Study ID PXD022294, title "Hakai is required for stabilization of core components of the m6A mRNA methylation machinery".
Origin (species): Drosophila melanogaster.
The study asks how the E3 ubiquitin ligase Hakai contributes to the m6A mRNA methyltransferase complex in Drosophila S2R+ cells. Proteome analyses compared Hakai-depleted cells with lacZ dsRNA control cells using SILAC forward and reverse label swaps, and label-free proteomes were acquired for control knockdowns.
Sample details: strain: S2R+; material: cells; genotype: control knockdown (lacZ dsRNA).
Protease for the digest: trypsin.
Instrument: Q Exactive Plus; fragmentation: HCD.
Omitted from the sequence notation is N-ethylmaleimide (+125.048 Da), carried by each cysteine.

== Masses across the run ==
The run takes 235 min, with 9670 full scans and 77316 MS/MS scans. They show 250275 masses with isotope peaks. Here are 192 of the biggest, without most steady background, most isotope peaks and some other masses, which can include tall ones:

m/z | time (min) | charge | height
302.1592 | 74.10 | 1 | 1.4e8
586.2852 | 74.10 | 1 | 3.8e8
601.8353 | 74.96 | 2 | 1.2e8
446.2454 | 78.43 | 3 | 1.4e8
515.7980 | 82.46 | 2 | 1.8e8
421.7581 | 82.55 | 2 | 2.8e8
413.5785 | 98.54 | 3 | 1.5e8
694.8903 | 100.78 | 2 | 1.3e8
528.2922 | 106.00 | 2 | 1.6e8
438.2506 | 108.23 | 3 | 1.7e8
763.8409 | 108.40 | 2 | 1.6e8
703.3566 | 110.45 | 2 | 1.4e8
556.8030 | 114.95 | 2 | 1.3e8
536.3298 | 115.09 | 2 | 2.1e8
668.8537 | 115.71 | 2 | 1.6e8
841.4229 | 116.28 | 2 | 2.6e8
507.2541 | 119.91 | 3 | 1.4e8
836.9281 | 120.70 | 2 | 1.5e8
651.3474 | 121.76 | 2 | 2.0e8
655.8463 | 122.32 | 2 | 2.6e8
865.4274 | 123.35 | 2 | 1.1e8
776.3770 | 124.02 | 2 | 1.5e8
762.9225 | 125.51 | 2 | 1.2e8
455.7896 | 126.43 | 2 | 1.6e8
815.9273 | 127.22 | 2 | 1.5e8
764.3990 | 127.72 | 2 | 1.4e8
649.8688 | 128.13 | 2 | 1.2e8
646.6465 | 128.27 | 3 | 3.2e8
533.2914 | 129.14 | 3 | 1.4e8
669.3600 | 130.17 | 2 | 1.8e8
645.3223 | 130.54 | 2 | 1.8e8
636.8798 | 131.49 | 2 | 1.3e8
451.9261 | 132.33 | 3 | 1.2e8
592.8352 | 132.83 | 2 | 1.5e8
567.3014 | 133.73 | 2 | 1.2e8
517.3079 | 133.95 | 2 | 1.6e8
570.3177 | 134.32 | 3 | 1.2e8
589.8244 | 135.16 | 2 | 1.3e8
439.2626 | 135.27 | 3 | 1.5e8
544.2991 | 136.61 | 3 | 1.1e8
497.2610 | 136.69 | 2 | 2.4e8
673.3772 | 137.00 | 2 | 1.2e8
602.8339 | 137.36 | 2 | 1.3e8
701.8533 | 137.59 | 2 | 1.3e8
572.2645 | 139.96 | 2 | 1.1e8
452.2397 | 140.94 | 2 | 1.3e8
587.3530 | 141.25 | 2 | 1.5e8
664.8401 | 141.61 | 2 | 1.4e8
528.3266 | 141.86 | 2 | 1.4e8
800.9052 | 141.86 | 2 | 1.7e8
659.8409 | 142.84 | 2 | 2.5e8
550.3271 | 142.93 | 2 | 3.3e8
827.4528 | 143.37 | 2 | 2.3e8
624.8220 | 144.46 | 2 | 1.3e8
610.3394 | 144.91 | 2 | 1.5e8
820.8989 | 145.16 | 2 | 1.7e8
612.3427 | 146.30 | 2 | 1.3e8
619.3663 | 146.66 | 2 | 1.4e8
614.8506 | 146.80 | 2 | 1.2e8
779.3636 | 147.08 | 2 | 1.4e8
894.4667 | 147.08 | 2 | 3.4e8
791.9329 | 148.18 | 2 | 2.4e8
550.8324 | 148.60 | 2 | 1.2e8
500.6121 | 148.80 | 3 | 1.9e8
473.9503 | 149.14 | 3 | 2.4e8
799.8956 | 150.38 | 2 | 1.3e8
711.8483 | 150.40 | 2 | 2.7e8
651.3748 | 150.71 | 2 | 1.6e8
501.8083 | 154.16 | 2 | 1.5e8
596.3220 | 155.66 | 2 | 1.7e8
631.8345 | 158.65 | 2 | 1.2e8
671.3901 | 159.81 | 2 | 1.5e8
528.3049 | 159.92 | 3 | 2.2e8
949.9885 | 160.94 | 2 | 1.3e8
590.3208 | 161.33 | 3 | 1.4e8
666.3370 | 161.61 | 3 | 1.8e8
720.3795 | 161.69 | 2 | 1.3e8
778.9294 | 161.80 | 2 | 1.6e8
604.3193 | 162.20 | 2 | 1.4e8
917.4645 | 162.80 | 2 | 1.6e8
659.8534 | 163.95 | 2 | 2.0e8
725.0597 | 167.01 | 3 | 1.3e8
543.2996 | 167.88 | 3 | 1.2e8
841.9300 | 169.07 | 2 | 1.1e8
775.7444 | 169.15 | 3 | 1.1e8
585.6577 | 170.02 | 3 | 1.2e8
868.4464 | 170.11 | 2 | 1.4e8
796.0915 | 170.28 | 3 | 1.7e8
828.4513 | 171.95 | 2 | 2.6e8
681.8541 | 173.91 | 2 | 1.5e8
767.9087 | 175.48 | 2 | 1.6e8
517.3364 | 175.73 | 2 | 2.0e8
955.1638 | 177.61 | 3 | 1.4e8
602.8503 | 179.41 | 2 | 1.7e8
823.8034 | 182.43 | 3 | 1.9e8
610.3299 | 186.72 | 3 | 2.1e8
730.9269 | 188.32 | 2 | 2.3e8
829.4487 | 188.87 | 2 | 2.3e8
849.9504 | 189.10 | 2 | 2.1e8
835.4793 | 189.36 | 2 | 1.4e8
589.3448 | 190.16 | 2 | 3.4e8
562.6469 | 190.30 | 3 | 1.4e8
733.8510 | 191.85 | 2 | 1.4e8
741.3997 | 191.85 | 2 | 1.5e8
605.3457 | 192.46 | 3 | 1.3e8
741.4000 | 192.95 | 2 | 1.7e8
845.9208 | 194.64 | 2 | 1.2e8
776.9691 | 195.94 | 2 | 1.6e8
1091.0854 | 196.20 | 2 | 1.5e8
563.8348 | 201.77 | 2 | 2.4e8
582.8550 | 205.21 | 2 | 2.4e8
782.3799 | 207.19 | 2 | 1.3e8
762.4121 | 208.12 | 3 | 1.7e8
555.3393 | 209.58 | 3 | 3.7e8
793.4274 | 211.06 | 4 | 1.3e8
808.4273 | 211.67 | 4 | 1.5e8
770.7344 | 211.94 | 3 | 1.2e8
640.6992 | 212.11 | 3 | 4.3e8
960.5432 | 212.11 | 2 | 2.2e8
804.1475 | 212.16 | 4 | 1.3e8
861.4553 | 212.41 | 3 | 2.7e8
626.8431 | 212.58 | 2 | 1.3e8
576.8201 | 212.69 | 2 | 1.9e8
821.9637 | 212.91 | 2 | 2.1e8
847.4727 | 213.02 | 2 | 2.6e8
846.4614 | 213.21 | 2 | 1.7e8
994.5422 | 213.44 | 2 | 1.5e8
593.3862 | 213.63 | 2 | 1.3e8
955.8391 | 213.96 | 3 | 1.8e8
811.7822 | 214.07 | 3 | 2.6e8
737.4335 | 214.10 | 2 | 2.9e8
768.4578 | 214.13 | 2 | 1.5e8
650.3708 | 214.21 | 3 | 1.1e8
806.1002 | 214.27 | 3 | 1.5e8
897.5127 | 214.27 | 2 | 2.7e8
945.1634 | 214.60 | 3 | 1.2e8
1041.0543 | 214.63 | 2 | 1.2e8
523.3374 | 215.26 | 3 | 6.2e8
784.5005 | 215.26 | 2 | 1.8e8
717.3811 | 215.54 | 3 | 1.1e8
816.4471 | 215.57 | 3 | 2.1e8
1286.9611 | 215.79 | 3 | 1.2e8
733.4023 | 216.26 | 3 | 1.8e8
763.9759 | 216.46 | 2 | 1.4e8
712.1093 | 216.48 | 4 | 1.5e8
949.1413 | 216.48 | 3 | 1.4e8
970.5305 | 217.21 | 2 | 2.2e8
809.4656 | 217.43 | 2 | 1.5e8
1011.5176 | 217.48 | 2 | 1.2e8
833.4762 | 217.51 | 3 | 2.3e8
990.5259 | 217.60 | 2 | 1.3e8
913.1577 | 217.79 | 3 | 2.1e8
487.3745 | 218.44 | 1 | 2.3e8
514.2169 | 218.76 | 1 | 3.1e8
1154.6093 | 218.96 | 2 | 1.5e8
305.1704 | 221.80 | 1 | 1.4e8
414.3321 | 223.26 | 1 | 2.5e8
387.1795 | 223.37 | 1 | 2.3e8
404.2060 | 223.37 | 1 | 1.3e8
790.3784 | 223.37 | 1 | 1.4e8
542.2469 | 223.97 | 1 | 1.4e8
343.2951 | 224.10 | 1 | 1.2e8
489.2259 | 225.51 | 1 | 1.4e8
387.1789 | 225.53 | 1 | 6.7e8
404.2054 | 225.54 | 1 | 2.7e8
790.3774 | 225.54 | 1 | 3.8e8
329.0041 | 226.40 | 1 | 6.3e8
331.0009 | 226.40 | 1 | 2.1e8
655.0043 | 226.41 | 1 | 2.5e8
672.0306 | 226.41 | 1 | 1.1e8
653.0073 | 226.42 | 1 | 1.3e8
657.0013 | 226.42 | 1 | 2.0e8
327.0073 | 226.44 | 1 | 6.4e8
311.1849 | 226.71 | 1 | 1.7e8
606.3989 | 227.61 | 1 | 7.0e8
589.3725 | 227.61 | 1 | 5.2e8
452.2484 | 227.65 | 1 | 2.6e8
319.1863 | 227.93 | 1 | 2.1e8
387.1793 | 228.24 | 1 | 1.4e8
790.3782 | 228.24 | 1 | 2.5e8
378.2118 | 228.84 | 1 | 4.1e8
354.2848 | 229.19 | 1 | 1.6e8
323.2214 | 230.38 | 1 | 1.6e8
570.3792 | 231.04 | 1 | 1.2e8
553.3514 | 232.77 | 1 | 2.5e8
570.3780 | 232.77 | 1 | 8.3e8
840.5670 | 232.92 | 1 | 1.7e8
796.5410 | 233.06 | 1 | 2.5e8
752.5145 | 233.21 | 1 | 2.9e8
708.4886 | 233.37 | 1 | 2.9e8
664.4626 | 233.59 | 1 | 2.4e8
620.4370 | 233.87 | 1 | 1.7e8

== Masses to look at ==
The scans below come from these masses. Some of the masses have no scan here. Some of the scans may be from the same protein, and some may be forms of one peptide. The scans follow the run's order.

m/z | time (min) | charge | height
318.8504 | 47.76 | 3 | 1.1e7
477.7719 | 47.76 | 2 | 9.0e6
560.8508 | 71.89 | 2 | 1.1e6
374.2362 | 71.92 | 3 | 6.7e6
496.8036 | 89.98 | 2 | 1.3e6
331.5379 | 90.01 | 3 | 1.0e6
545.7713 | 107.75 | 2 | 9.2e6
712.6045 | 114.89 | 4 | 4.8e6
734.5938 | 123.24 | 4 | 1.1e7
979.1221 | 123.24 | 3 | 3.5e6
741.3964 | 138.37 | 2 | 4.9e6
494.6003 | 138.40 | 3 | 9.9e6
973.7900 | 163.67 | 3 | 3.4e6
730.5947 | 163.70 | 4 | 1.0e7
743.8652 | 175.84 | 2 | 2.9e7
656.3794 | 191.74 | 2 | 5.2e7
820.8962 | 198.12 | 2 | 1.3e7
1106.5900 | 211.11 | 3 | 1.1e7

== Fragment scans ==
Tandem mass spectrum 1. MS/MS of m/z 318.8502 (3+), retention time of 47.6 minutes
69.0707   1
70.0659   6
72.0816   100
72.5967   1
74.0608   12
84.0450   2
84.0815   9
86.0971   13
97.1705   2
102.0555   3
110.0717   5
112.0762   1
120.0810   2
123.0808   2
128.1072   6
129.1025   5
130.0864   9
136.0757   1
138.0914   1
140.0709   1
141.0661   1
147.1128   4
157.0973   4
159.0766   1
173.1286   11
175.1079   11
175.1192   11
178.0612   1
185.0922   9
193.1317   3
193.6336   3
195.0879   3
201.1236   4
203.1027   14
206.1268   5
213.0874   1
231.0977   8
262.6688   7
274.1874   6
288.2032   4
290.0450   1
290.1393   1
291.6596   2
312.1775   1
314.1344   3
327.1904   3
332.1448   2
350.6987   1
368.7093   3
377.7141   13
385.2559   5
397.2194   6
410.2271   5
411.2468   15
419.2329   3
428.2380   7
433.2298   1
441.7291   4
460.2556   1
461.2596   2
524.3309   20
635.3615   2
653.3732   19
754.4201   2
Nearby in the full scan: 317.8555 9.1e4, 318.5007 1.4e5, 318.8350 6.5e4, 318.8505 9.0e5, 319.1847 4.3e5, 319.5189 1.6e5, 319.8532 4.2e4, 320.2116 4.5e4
Assigned peaks:
m/z 72.0816: Imm-V
m/z 74.0608: Imm-T
m/z 84.0450: Imm-E-H2O
m/z 86.0971: Imm-L/I
m/z 102.0555: Imm-E
m/z 110.0717: Imm-H
m/z 173.1286: a2
m/z 175.1079: internal TT-CO
m/z 175.1192: y1
m/z 185.0922: internal TT-H2O
m/z 201.1236: b2
m/z 203.1027: internal TT
m/z 206.1268: y3++
m/z 213.0874: internal TE-H2O
m/z 231.0977: internal TE
m/z 262.6688: y4++
m/z 274.1874: y2
m/z 314.1344: internal TTE-H2O
m/z 327.1904: y5++
m/z 332.1448: internal TTE
m/z 368.7093: y6-H2O++
m/z 377.7141: y6++
m/z 411.2468: y3
m/z 419.2329: y7-H2O++
m/z 428.2380: y7++
m/z 524.3309: y4
m/z 635.3615: y5-H2O
m/z 653.3732: y5
m/z 754.4201: y6
Proposed sequence: VTTEIHVR, very strong

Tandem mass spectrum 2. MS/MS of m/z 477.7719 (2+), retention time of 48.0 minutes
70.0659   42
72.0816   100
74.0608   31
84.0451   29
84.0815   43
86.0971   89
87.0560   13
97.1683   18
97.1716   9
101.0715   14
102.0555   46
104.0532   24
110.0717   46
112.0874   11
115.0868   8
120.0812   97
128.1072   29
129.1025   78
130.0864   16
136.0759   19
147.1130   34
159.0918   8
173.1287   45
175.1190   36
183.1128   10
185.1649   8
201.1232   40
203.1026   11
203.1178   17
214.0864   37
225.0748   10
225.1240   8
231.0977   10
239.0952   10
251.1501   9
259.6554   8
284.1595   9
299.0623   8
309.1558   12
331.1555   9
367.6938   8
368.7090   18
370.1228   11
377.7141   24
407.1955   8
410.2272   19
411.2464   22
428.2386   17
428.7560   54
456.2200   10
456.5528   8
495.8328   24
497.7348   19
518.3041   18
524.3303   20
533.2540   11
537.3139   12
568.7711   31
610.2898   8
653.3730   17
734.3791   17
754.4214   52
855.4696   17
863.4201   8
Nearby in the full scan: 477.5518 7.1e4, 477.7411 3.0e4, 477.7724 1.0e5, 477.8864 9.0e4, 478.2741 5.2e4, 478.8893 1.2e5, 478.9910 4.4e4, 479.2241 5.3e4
Same neutral mass as scan 1, in a different charge state and at about the same time. Recurring here: scan 1's b2, y1, y3, y4, y5, y6, y6++ and y7++.
Assigned peaks:
m/z 72.0816: Imm-V
m/z 74.0608: Imm-T
m/z 84.0451: Imm-E-H2O
m/z 86.0971: Imm-L/I
m/z 102.0555: Imm-E
m/z 110.0717: Imm-H
m/z 112.0874: Imm-R-NH3
m/z 173.1287: a2
m/z 175.1190: y1
m/z 183.1128: b2-H2O
m/z 201.1232: b2
m/z 284.1595: b3-H2O
m/z 368.7090: y6-H2O++
m/z 377.7141: y6++
m/z 411.2464: y3
m/z 428.2386: y7++
m/z 524.3303: y4
m/z 653.3730: y5
m/z 754.4214: y6
m/z 855.4696: y7
Proposed sequence: VTTEIHVR, very strong

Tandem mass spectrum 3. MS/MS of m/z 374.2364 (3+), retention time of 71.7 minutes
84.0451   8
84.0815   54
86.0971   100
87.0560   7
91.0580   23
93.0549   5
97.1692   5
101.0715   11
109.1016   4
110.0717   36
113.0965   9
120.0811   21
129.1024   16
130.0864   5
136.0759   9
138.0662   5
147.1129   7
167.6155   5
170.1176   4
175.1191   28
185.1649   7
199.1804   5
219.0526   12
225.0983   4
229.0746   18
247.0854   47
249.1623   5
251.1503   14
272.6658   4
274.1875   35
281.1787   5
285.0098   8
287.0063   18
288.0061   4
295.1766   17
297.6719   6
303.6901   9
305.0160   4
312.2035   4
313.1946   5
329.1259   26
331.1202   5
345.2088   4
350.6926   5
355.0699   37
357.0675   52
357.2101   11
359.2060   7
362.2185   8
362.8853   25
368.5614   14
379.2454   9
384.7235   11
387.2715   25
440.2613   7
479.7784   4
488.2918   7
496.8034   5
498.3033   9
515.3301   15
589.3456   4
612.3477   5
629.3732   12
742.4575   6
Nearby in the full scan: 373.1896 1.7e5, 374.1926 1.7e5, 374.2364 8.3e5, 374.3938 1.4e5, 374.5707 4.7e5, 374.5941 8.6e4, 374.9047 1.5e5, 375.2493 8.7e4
Assigned peaks:
m/z 84.0451: Imm-Q-NH3
m/z 84.0815: Imm-K-NH3
m/z 86.0971: Imm-L/I
m/z 87.0560: Imm-N
m/z 101.0715: Imm-Q
m/z 110.0717: Imm-H
m/z 175.1191: y1
m/z 274.1875: y2
m/z 295.1766: b5-NH3++
m/z 303.6901: b5++
m/z 359.2060: b6-NH3++
m/z 362.2185: b3-NH3
m/z 368.5614: prec-NH3+++
m/z 379.2454: b3
m/z 387.2715: y3
m/z 440.2613: y7++
m/z 488.2918: y8-NH3++
m/z 496.8034: y8++
m/z 498.3033: y4-NH3
m/z 515.3301: y4
m/z 589.3456: b5-NH3
m/z 612.3477: y5-NH3
m/z 629.3732: y5
m/z 742.4575: y6
Proposed sequence: KLHLNQLVR, very strong

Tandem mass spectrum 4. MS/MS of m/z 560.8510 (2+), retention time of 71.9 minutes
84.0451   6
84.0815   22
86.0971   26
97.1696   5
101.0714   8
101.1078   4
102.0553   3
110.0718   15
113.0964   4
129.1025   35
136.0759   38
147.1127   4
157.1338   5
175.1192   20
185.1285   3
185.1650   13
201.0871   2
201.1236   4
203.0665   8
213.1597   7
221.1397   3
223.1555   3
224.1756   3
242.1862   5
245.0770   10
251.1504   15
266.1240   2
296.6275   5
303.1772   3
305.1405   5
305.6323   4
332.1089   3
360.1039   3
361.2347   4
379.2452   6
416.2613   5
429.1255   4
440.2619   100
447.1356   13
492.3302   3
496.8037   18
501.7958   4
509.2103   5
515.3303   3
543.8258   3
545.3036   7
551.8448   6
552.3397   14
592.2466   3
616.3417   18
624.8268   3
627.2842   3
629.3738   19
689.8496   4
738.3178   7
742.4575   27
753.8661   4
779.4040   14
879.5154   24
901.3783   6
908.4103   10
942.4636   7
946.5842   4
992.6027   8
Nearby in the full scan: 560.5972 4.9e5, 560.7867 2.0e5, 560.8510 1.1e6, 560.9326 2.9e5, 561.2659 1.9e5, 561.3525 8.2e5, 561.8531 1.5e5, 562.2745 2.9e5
The same neutral mass as scan 3, at another charge and at about the same time. Recurring here: scan 3's b3, y1, y4, y5, y6, y7++ and y8++.
Assigned peaks:
m/z 84.0451: Imm-Q-NH3
m/z 84.0815: Imm-K-NH3
m/z 86.0971: Imm-L/I
m/z 101.0714: Imm-Q
m/z 101.1078: a1
m/z 110.0718: Imm-H
m/z 175.1192: y1
m/z 185.1650: internal LV-CO
m/z 213.1597: internal LV
m/z 223.1555: internal LH-CO
m/z 224.1756: b2-H2O
m/z 242.1862: b2
m/z 251.1504: internal LH
m/z 361.2347: b3-H2O
m/z 379.2452: b3
m/z 440.2619: y7++
m/z 492.3302: b4
m/z 496.8037: y8++
m/z 515.3303: y4
m/z 551.8448: prec-H2O++
m/z 552.3397: prec-NH3++
m/z 629.3738: y5
m/z 742.4575: y6
m/z 879.5154: y7
m/z 946.5842: b8
m/z 992.6027: y8
Proposed sequence: KLHLNQLVR, very strong
Probable second peptide in the scan: HQENTQYYAEIQR, charge 3, m/z 560.60; its peaks: b2 266.1240, y2 303.1772, y3 416.2613, b4 509.2103, y4 545.3036, y5 616.3417, b6 738.3178, y6 779.4040, b7 901.3783, y7 942.4636

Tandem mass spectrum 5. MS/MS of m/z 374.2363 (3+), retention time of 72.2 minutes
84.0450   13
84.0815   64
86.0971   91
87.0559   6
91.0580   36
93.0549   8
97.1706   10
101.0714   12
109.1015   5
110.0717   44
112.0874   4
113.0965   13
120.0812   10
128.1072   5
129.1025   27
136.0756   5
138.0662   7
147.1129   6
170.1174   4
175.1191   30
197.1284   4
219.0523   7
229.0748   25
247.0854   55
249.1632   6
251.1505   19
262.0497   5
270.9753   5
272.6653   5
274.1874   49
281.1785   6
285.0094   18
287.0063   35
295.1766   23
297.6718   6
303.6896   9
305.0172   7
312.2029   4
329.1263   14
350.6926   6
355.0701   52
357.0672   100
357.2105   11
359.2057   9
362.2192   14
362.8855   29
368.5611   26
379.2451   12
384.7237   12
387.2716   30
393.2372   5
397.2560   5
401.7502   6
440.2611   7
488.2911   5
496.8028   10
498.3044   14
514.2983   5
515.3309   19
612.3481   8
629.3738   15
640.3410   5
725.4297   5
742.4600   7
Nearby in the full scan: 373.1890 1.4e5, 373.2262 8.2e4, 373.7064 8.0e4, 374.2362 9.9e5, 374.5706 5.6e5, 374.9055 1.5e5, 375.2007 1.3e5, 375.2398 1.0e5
The same precursor as scan 3 and at about the same time. The peaks in common include scan 3's y1, y2, y3, y4, y5, y6, y7++ and y8++.
Assigned peaks:
m/z 84.0450: Imm-Q-NH3
m/z 84.0815: Imm-K-NH3
m/z 86.0971: Imm-L/I
m/z 87.0559: Imm-N
m/z 101.0714: Imm-Q
m/z 110.0717: Imm-H
m/z 112.0874: Imm-R-NH3
m/z 175.1191: y1
m/z 274.1874: y2
m/z 295.1766: b5-NH3++
m/z 303.6896: b5++
m/z 359.2057: b6-NH3++
m/z 362.2192: b3-NH3
m/z 368.5611: prec-NH3+++
m/z 379.2451: b3
m/z 387.2716: y3
m/z 440.2611: y7++
m/z 488.2911: y8-NH3++
m/z 496.8028: y8++
m/z 498.3044: y4-NH3
m/z 515.3309: y4
m/z 612.3481: y5-NH3
m/z 629.3738: y5
m/z 725.4297: y6-NH3
m/z 742.4600: y6
Proposed sequence: KLHLNQLVR, very strong

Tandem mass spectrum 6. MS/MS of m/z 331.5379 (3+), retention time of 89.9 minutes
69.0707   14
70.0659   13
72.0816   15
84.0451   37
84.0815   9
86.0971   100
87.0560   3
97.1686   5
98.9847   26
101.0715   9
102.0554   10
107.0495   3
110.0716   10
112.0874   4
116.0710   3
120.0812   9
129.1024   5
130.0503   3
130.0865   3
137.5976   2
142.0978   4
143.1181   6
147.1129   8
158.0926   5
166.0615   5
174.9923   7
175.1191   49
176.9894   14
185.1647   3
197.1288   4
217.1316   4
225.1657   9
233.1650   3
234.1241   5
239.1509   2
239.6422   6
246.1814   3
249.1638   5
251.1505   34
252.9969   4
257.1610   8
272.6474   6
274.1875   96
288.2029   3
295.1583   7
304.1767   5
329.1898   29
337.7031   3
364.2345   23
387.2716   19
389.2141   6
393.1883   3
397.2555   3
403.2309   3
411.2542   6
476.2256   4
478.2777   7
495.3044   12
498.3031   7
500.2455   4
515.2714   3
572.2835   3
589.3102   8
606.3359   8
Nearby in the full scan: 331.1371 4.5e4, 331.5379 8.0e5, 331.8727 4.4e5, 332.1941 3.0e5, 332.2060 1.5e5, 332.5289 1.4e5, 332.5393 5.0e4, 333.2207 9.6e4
Compared with scan 5, the neutral mass is about 128.10 Da lighter. The peaks in common include that scan's y1, y2 and y3. Moved by the same mass, divided by the ion's charge: scan 5's b3 to 251.1505 (b2 here), b5++ to 239.6422 (b4++ here).
Assigned peaks:
m/z 72.0816: Imm-V
m/z 84.0451: Imm-Q-NH3
m/z 86.0971: Imm-L/I
m/z 87.0560: Imm-N
m/z 101.0715: Imm-Q
m/z 110.0716: Imm-H
m/z 112.0874: Imm-R-NH3
m/z 137.5976: y2++
m/z 158.0926: y1-NH3
m/z 175.1191: y1
m/z 239.6422: b4++
m/z 251.1505: b2
m/z 257.1610: y2-NH3
m/z 274.1875: y2
m/z 295.1583: b5-NH3++
m/z 364.2345: b3
m/z 387.2716: y3
m/z 478.2777: b4
m/z 498.3031: y4-NH3
m/z 589.3102: b5-NH3
m/z 606.3359: b5
Proposed sequence: LHLNQLVR, very strong

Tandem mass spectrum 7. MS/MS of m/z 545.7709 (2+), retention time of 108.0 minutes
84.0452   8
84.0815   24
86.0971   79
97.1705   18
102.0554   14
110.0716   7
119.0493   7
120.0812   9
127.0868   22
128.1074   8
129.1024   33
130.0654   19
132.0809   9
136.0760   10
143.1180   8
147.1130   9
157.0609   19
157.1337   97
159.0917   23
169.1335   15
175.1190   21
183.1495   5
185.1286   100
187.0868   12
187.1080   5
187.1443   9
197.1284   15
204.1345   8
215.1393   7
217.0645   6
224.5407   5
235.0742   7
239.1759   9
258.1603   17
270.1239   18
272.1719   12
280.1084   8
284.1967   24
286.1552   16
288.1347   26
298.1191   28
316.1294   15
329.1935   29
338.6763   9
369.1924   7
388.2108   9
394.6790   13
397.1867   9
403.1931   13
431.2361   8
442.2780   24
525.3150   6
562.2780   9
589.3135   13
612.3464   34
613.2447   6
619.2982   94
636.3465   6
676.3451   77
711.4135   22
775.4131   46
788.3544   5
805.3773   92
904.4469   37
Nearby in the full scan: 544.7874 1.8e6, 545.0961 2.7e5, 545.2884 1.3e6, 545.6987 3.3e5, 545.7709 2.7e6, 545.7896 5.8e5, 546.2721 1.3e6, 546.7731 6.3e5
Assigned peaks:
m/z 84.0452: Imm-E-H2O
m/z 86.0971: Imm-L/I
m/z 102.0554: a1
m/z 159.0917: Imm-W
m/z 175.1190: y1
m/z 272.1719: y2
m/z 288.1347: a2
m/z 298.1191: b2-H2O
m/z 316.1294: b2
m/z 329.1935: y3
m/z 338.6763: y6++
m/z 388.2108: y7++
m/z 397.1867: b3-H2O
m/z 442.2780: y4
m/z 525.3150: y5-CH4SO
m/z 589.3135: y5
m/z 612.3464: y6-CH4SO
m/z 676.3451: y6
m/z 711.4135: y7-CH4SO
m/z 775.4131: y7
Proposed sequence: EWVSM[Oxidation]LGPR, very strong
Probable second peptide in the scan: AIVWGMQQR, charge 2, m/z 544.79; its peaks: b2 185.1286, b3 284.1967, y3 431.2361, y4 562.2780, y5 619.2982, y6 805.3773, y7 904.4469

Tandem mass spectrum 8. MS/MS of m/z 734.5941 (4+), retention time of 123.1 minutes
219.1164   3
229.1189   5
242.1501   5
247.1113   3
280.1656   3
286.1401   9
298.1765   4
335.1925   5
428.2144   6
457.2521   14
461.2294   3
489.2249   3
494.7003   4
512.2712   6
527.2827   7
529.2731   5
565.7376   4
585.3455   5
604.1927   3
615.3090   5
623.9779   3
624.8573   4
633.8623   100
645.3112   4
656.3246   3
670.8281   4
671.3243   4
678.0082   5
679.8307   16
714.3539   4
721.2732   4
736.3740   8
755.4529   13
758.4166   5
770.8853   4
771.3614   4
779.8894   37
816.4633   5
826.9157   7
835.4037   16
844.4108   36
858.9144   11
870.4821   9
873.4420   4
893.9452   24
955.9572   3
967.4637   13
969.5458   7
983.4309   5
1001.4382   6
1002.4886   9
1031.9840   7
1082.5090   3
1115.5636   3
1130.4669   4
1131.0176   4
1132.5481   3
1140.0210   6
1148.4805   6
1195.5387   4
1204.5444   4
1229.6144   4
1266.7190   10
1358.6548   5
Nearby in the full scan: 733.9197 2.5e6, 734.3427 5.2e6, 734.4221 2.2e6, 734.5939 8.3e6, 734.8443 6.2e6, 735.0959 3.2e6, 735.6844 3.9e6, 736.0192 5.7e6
Assigned peaks:
m/z 219.1164: internal M[Oxidation]V-CO
m/z 229.1189: internal EV
m/z 242.1501: b3
m/z 247.1113: internal M[Oxidation]V
m/z 286.1401: internal VGE
m/z 335.1925: y3
m/z 428.2144: b5
m/z 527.2827: b6
m/z 529.2731: y5
m/z 615.3090: y11++
m/z 645.3112: y17+++
m/z 656.3246: b7
m/z 670.8281: y12-H2O++
m/z 671.3243: y12-NH3++
m/z 679.8307: y12++
m/z 736.3740: y13++
m/z 758.4166: y7
m/z 770.8853: y14-H2O++
m/z 779.8894: y14++
m/z 835.4037: y15-H2O++
m/z 844.4108: y15++
m/z 873.4420: y8
m/z 893.9452: y16++
m/z 967.4637: y17++
m/z 983.4309: b10-H2O
m/z 1001.4382: b10
m/z 1002.4886: y9
m/z 1031.9840: y18++
m/z 1082.5090: y19++
m/z 1115.5636: y10
m/z 1130.4669: b11-H2O
m/z 1131.0176: y20-H2O++
m/z 1140.0210: y20++
m/z 1148.4805: b11
m/z 1195.5387: y21-H2O++
m/z 1204.5444: y21++
m/z 1229.6144: y11
m/z 1358.6548: y12
Proposed sequence: AAVGEVEDTEM[Oxidation]VESIENLEDTKGHSTK at M+1, very strong

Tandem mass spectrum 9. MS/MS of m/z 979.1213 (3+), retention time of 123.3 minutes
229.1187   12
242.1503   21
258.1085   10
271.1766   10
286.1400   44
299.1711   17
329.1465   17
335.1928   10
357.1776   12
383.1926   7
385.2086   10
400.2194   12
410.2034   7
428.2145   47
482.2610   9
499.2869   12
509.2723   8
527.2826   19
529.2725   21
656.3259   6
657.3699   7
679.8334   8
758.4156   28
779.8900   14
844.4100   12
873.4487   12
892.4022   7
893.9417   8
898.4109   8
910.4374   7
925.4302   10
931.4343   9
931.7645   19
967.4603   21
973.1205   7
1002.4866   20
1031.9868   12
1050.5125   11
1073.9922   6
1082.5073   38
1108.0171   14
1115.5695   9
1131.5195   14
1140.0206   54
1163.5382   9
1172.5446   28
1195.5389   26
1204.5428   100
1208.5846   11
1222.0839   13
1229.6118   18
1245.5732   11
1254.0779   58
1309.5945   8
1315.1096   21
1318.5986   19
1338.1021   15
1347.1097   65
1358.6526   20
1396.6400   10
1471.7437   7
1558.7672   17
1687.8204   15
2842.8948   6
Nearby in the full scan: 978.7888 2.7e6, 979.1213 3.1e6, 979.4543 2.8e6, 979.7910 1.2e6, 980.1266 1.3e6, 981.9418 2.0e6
Assigned peaks:
m/z 229.1187: internal EV
m/z 242.1503: b3
m/z 271.1766: a4
m/z 286.1400: internal VGE
m/z 299.1711: b4
m/z 335.1928: y3
m/z 357.1776: internal IEN
m/z 385.2086: internal VGEV
m/z 400.2194: a5
m/z 410.2034: b5-H2O
m/z 428.2145: b5
m/z 499.2869: a6
m/z 509.2723: b6-H2O
m/z 527.2826: b6
m/z 529.2725: y5
m/z 656.3259: b7
m/z 657.3699: y6
m/z 679.8334: y12++
m/z 758.4156: y7
m/z 779.8900: y14++
m/z 844.4100: y15++
m/z 873.4487: y8
m/z 893.9417: y16++
m/z 898.4109: y24+++
m/z 931.4343: y25+++
m/z 931.7645: y25+++ iso1
m/z 967.4603: y17++
m/z 973.1205: prec-NH3+++
m/z 1002.4866: y9
m/z 1031.9868: y18++
m/z 1050.5125: y19-CH4SO++
m/z 1073.9922: y19-NH3++
m/z 1082.5073: y19++
m/z 1108.0171: y20-CH4SO++
m/z 1115.5695: y10
m/z 1140.0206: y20++
m/z 1172.5446: y21-CH4SO++
m/z 1195.5389: y21-H2O++
m/z 1204.5428: y21++
m/z 1222.0839: y22-CH4SO++
m/z 1229.6118: y11
m/z 1245.5732: y22-NH3++
m/z 1254.0779: y22++
m/z 1309.5945: y23-H2O++
m/z 1315.1096: y24-CH4SO++
m/z 1318.5986: y23++
m/z 1338.1021: y24-H2O++
m/z 1347.1097: y24++
m/z 1358.6526: y12
m/z 1396.6400: y25++
m/z 1471.7437: y13
m/z 1558.7672: y14
m/z 1687.8204: y15
Proposed sequence: AAVGEVEDTEM[Oxidation]VESIENLEDTKGHSTK at M+1, very strong

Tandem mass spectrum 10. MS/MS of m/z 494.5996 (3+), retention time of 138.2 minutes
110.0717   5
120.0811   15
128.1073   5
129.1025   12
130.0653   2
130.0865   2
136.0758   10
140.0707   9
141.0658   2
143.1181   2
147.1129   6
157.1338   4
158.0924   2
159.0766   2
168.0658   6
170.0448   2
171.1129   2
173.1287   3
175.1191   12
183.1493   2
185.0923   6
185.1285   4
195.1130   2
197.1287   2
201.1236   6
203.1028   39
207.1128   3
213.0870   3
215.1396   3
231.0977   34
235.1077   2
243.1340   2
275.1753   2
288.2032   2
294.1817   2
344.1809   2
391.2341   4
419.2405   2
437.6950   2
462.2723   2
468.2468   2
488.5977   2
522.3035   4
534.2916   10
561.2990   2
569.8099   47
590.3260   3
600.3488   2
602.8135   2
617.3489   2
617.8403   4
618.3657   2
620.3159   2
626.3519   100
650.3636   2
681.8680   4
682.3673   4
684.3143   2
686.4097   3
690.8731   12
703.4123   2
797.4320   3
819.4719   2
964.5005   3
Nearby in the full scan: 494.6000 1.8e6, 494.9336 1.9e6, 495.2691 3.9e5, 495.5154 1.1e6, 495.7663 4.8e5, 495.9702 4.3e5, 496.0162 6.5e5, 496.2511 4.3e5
Assigned peaks:
m/z 120.0811: Imm-F
m/z 157.1338: internal IA-CO
m/z 158.0924: y1-NH3
m/z 175.1191: y1
m/z 185.1285: internal IA
m/z 203.1028: a2
m/z 207.1128: internal SF-CO
m/z 213.0870: b2-H2O
m/z 215.1396: internal EI-CO
m/z 231.0977: b2
m/z 235.1077: internal SF
m/z 243.1340: internal EI
m/z 288.2032: y2
m/z 344.1809: b3
m/z 488.5977: prec-H2O+++
m/z 522.3035: y4
m/z 534.2916: y8++
m/z 561.2990: y9-NH3++
m/z 569.8099: y9++
m/z 617.3489: y10-H2O++
m/z 617.8403: y10-NH3++
m/z 626.3519: y10++
m/z 650.3636: y5
m/z 681.8680: y11-H2O++
m/z 682.3673: y11-H2O++ iso1
m/z 690.8731: y11++
m/z 797.4320: y6
Proposed sequence: TEIANRFQSFLR, very strong

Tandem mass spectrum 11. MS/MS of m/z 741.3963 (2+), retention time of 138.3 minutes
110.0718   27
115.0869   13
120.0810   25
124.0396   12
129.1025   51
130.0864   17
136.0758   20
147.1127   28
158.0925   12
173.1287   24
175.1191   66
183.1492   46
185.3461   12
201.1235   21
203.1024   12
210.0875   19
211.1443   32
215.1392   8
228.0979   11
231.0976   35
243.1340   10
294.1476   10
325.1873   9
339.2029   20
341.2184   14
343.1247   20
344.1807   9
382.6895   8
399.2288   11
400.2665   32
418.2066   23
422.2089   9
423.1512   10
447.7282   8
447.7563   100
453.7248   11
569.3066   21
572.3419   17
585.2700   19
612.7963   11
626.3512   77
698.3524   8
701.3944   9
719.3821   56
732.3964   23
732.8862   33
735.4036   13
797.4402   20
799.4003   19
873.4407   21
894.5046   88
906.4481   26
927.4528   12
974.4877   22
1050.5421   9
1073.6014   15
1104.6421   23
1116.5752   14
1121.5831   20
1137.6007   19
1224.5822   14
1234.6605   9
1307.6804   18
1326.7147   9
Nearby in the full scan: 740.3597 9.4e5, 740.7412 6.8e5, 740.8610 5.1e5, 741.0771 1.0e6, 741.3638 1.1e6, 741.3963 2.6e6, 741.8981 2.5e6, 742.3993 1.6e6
Same neutral mass as scan 10, at another charge and at about the same time. Recurring here: that scan's b2, b3, y1, y6 and y10++.
Assigned peaks:
m/z 120.0810: Imm-F
m/z 158.0925: y1-NH3
m/z 175.1191: y1
m/z 203.1024: a2
m/z 231.0976: b2
m/z 344.1807: b3
m/z 626.3512: y10++
m/z 732.3964: prec-H2O++
m/z 732.8862: prec-NH3++
m/z 797.4402: y6
m/z 1050.5421: y8-NH3
m/z 1121.5831: y9-NH3
m/z 1234.6605: y10-NH3
m/z 1307.6804: b11
Proposed sequence: TEIANRFQSFLR, strong

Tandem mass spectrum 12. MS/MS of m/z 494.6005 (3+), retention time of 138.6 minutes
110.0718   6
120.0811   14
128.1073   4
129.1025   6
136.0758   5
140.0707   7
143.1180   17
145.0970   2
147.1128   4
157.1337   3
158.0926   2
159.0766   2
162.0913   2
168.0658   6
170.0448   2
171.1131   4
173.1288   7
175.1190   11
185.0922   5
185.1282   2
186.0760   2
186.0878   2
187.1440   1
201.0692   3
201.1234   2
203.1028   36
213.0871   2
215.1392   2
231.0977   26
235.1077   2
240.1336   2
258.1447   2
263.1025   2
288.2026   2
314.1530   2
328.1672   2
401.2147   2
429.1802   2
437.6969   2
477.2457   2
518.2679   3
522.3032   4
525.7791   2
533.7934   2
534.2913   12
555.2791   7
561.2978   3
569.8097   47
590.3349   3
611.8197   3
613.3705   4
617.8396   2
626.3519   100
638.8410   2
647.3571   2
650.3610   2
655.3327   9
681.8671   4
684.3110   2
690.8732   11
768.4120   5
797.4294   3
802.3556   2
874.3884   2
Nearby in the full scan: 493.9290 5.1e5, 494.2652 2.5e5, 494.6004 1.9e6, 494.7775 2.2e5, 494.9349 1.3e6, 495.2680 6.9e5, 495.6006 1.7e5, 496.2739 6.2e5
The same neutral mass as scan 11, in a different charge state and at about the same time. Shared peaks include that scan's b2, y1, y6 and y10++.
Assigned peaks:
m/z 120.0811: Imm-F
m/z 157.1337: internal IA-CO
m/z 158.0926: y1-NH3
m/z 175.1190: y1
m/z 185.1282: internal IA
m/z 186.0878: internal AN
m/z 203.1028: a2
m/z 213.0871: b2-H2O
m/z 231.0977: b2
m/z 235.1077: internal SF
m/z 288.2026: y2
m/z 522.3032: y4
m/z 525.7791: y8-NH3++
m/z 534.2913: y8++
m/z 561.2978: y9-NH3++
m/z 569.8097: y9++
m/z 617.8396: y10-NH3++
m/z 626.3519: y10++
m/z 650.3610: y5
m/z 681.8671: y11-H2O++
m/z 690.8732: y11++
m/z 797.4294: y6
Proposed sequence: TEIANRFQSFLR, very strong

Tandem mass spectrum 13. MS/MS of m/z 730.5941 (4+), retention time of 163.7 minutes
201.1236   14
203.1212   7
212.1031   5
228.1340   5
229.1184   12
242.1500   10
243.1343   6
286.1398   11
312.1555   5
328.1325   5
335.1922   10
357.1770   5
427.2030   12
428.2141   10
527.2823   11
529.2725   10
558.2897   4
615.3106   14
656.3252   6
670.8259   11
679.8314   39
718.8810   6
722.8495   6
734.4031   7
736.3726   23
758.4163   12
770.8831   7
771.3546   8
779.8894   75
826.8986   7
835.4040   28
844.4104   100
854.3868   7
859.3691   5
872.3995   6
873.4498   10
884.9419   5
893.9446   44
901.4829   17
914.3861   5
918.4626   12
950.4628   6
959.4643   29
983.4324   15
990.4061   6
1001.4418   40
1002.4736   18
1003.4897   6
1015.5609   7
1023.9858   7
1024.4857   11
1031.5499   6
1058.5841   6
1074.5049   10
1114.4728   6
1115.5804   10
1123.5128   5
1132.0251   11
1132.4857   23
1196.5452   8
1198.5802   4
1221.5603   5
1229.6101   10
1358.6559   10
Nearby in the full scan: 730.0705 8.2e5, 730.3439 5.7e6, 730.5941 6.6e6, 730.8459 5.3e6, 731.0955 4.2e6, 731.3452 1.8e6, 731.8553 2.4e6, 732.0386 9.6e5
Assigned peaks:
m/z 201.1236: internal SI
m/z 228.1340: internal NL
m/z 229.1184: internal EV
m/z 242.1500: b3
m/z 243.1343: internal IE
m/z 286.1398: internal VGE
m/z 335.1922: y3
m/z 357.1770: internal IEN
m/z 428.2141: b5
m/z 527.2823: b6
m/z 529.2725: y5
m/z 558.2897: y10++
m/z 615.3106: y11++
m/z 656.3252: b7
m/z 670.8259: y12-H2O++
m/z 679.8314: y12++
m/z 736.3726: y13++
m/z 758.4163: y7
m/z 770.8831: y14-H2O++
m/z 771.3546: b8
m/z 779.8894: y14++
m/z 835.4040: y15-H2O++
m/z 844.4104: y15++
m/z 854.3868: b9-H2O
m/z 872.3995: b9
m/z 873.4498: y8
m/z 884.9419: y16-H2O++
m/z 893.9446: y16++
m/z 950.4628: y17-H2O++
m/z 959.4643: y17++
m/z 983.4324: b10-H2O
m/z 1001.4418: b10
m/z 1023.9858: y18++
m/z 1024.4857: y18++ iso1
m/z 1074.5049: y19++
m/z 1114.4728: b11-H2O
m/z 1123.5128: y20-NH3++
m/z 1132.0251: y20++
m/z 1132.4857: b11
m/z 1196.5452: y21++
m/z 1229.6101: y11
m/z 1358.6559: y12
Proposed sequence: AAVGEVEDTEMVESIENLEDTKGHSTK at M+1, very strong

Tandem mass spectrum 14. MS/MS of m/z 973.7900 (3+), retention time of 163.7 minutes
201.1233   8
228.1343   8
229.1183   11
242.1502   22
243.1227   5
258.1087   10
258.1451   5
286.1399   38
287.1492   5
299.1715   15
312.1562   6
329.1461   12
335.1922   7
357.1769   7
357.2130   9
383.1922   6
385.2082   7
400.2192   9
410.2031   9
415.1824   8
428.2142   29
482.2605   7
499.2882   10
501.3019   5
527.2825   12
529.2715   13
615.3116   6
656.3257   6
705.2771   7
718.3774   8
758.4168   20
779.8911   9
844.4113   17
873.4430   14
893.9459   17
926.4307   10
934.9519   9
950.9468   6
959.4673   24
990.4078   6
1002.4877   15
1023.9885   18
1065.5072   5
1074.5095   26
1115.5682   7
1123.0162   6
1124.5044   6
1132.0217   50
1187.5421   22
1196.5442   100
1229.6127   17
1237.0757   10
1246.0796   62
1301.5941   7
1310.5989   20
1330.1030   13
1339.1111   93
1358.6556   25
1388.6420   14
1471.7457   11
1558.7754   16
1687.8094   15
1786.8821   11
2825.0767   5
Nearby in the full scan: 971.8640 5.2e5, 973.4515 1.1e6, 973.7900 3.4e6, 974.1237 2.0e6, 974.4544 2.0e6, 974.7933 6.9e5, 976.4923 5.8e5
Assigned peaks:
m/z 201.1233: internal SI
m/z 228.1343: internal NL
m/z 229.1183: internal EV
m/z 242.1502: b3
m/z 286.1399: internal VGE
m/z 299.1715: b4
m/z 335.1922: y3
m/z 357.1769: internal IEN
m/z 385.2082: internal VGEV
m/z 400.2192: a5
m/z 410.2031: b5-H2O
m/z 415.1824: internal GEVE
m/z 428.2142: b5
m/z 499.2882: a6
m/z 527.2825: b6
m/z 529.2715: y5
m/z 615.3116: y11++
m/z 656.3257: b7
m/z 758.4168: y7
m/z 779.8911: y14++
m/z 844.4113: y15++
m/z 873.4430: y8
m/z 893.9459: y16++
m/z 950.9468: y17-NH3++
m/z 959.4673: y17++
m/z 1002.4877: y9
m/z 1023.9885: y18++
m/z 1065.5072: y19-H2O++
m/z 1074.5095: y19++
m/z 1115.5682: y10
m/z 1123.0162: y20-H2O++
m/z 1132.0217: y20++
m/z 1187.5421: y21-H2O++
m/z 1196.5442: y21++
m/z 1229.6127: y11
m/z 1237.0757: y22-H2O++
m/z 1246.0796: y22++
m/z 1301.5941: y23-H2O++
m/z 1310.5989: y23++
m/z 1330.1030: y24-H2O++
m/z 1339.1111: y24++
m/z 1358.6556: y12
m/z 1388.6420: y25++
m/z 1471.7457: y13
m/z 1558.7754: y14
m/z 1687.8094: y15
m/z 1786.8821: y16
Proposed sequence: AAVGEVEDTEMVESIENLEDTKGHSTK at M+1, very strong

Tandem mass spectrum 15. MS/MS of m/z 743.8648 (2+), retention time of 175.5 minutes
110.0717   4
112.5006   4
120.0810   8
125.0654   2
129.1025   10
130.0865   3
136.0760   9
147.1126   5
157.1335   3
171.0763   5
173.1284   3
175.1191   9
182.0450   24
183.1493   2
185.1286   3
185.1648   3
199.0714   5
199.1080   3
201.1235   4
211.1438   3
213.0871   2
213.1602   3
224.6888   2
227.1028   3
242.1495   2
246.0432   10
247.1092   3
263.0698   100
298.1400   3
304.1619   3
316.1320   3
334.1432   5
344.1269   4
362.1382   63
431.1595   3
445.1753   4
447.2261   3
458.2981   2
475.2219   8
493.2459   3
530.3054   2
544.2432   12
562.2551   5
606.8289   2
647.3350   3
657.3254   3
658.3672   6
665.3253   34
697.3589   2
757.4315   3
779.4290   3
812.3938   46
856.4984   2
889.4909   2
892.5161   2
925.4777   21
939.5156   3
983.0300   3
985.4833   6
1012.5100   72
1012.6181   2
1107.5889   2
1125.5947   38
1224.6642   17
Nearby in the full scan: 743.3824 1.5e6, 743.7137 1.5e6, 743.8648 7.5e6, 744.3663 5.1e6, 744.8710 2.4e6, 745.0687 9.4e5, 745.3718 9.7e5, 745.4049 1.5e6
Assigned peaks:
m/z 120.0810: Imm-F
m/z 136.0760: Imm-Y
m/z 173.1284: internal LS-CO
m/z 175.1191: y1
m/z 185.1648: internal VL-CO
m/z 199.0714: b2-CH4SO
m/z 199.1080: internal PT
m/z 201.1235: internal LS
m/z 213.1602: internal VL
m/z 247.1092: internal M[Oxidation]V
m/z 263.0698: b2
m/z 298.1400: b3-CH4SO
m/z 304.1619: y2
m/z 334.1432: a3
m/z 344.1269: b3-H2O
m/z 362.1382: b3
m/z 447.2261: a4
m/z 475.2219: b4
m/z 544.2432: b5-H2O
m/z 562.2551: b5
m/z 657.3254: b6-H2O
m/z 665.3253: y5
m/z 812.3938: y6
m/z 925.4777: y7
m/z 1012.5100: y8
m/z 1107.5889: y9-H2O
m/z 1125.5947: y9
m/z 1224.6642: y10
Proposed sequence: DM[Oxidation]VLSIFPTYER, very strong

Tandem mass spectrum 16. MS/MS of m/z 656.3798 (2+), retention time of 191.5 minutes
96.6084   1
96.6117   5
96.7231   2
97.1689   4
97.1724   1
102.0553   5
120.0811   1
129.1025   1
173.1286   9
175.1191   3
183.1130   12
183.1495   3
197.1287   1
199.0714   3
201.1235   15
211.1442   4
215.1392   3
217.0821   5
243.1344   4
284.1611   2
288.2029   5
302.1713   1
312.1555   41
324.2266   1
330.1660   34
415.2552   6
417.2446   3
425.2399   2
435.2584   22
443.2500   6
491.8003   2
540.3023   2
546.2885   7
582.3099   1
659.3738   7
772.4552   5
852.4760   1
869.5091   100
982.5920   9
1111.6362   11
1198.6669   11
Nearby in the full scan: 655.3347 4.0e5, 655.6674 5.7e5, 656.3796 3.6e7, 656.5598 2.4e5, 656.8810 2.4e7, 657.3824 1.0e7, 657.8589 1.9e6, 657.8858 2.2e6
Assigned peaks:
m/z 102.0553: Imm-E
m/z 173.1286: a2
m/z 175.1191: y1
m/z 183.1130: b2-H2O
m/z 183.1495: internal LP-CO
m/z 199.0714: internal SE-H2O
m/z 201.1235: b2
m/z 211.1442: internal LP
m/z 215.1392: internal EL-CO
m/z 217.0821: internal SE
m/z 243.1344: internal EL
m/z 288.2029: y2
m/z 302.1713: a3
m/z 312.1555: b3-H2O
m/z 324.2266: internal LPL
m/z 330.1660: b3
m/z 415.2552: a4
m/z 417.2446: y3
m/z 425.2399: b4-H2O
m/z 435.2584: y7++
m/z 443.2500: b4
m/z 491.8003: y8++
m/z 540.3023: b5
m/z 546.2885: y4
m/z 582.3099: internal PLIEE
m/z 659.3738: y5
m/z 772.4552: y6
m/z 852.4760: y7-NH3
m/z 869.5091: y7
m/z 982.5920: y8
m/z 1111.6362: y9
m/z 1198.6669: y10
Proposed sequence: ISELPLIEELR, very strong

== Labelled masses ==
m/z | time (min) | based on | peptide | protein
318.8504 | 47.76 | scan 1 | VTTEIHVR | Mcm2
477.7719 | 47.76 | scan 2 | VTTEIHVR | Mcm2
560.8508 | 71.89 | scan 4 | KLHLNQLVR | Mcm2
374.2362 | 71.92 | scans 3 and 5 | KLHLNQLVR | Mcm2
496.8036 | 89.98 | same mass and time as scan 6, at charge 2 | LHLNQLVR | Mcm2
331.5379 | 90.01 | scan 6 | LHLNQLVR | Mcm2
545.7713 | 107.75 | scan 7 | EWVSM[Oxidation]LGPR | Mcm2
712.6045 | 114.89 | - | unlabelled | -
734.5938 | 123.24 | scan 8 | AAVGEVEDTEM[Oxidation]VESIENLEDTKGHSTK at M+1 | Mcm2
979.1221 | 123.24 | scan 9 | AAVGEVEDTEM[Oxidation]VESIENLEDTKGHSTK at M+1 | Mcm2
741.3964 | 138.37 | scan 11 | TEIANRFQSFLR | Mcm2
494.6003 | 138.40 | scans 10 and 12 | TEIANRFQSFLR | Mcm2
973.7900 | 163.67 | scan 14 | AAVGEVEDTEMVESIENLEDTKGHSTK at M+1 | Mcm2
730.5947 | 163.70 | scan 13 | AAVGEVEDTEMVESIENLEDTKGHSTK at M+1 | Mcm2
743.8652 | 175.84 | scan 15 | DM[Oxidation]VLSIFPTYER | Mcm2
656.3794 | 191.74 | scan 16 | ISELPLIEELR | Mcm2
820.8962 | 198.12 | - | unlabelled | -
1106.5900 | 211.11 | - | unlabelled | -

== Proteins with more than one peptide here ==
- Scans 1, 2, 3, 4, 5, 6, 7, 8, 9, 10, 11, 12, 13, 14, 15 and 16: 8 peptides of DNA replication licensing factor Mcm2 (Mcm2, P49735). These scans cover residues 142-189, 250-280 and 284-292 of its 887 residues.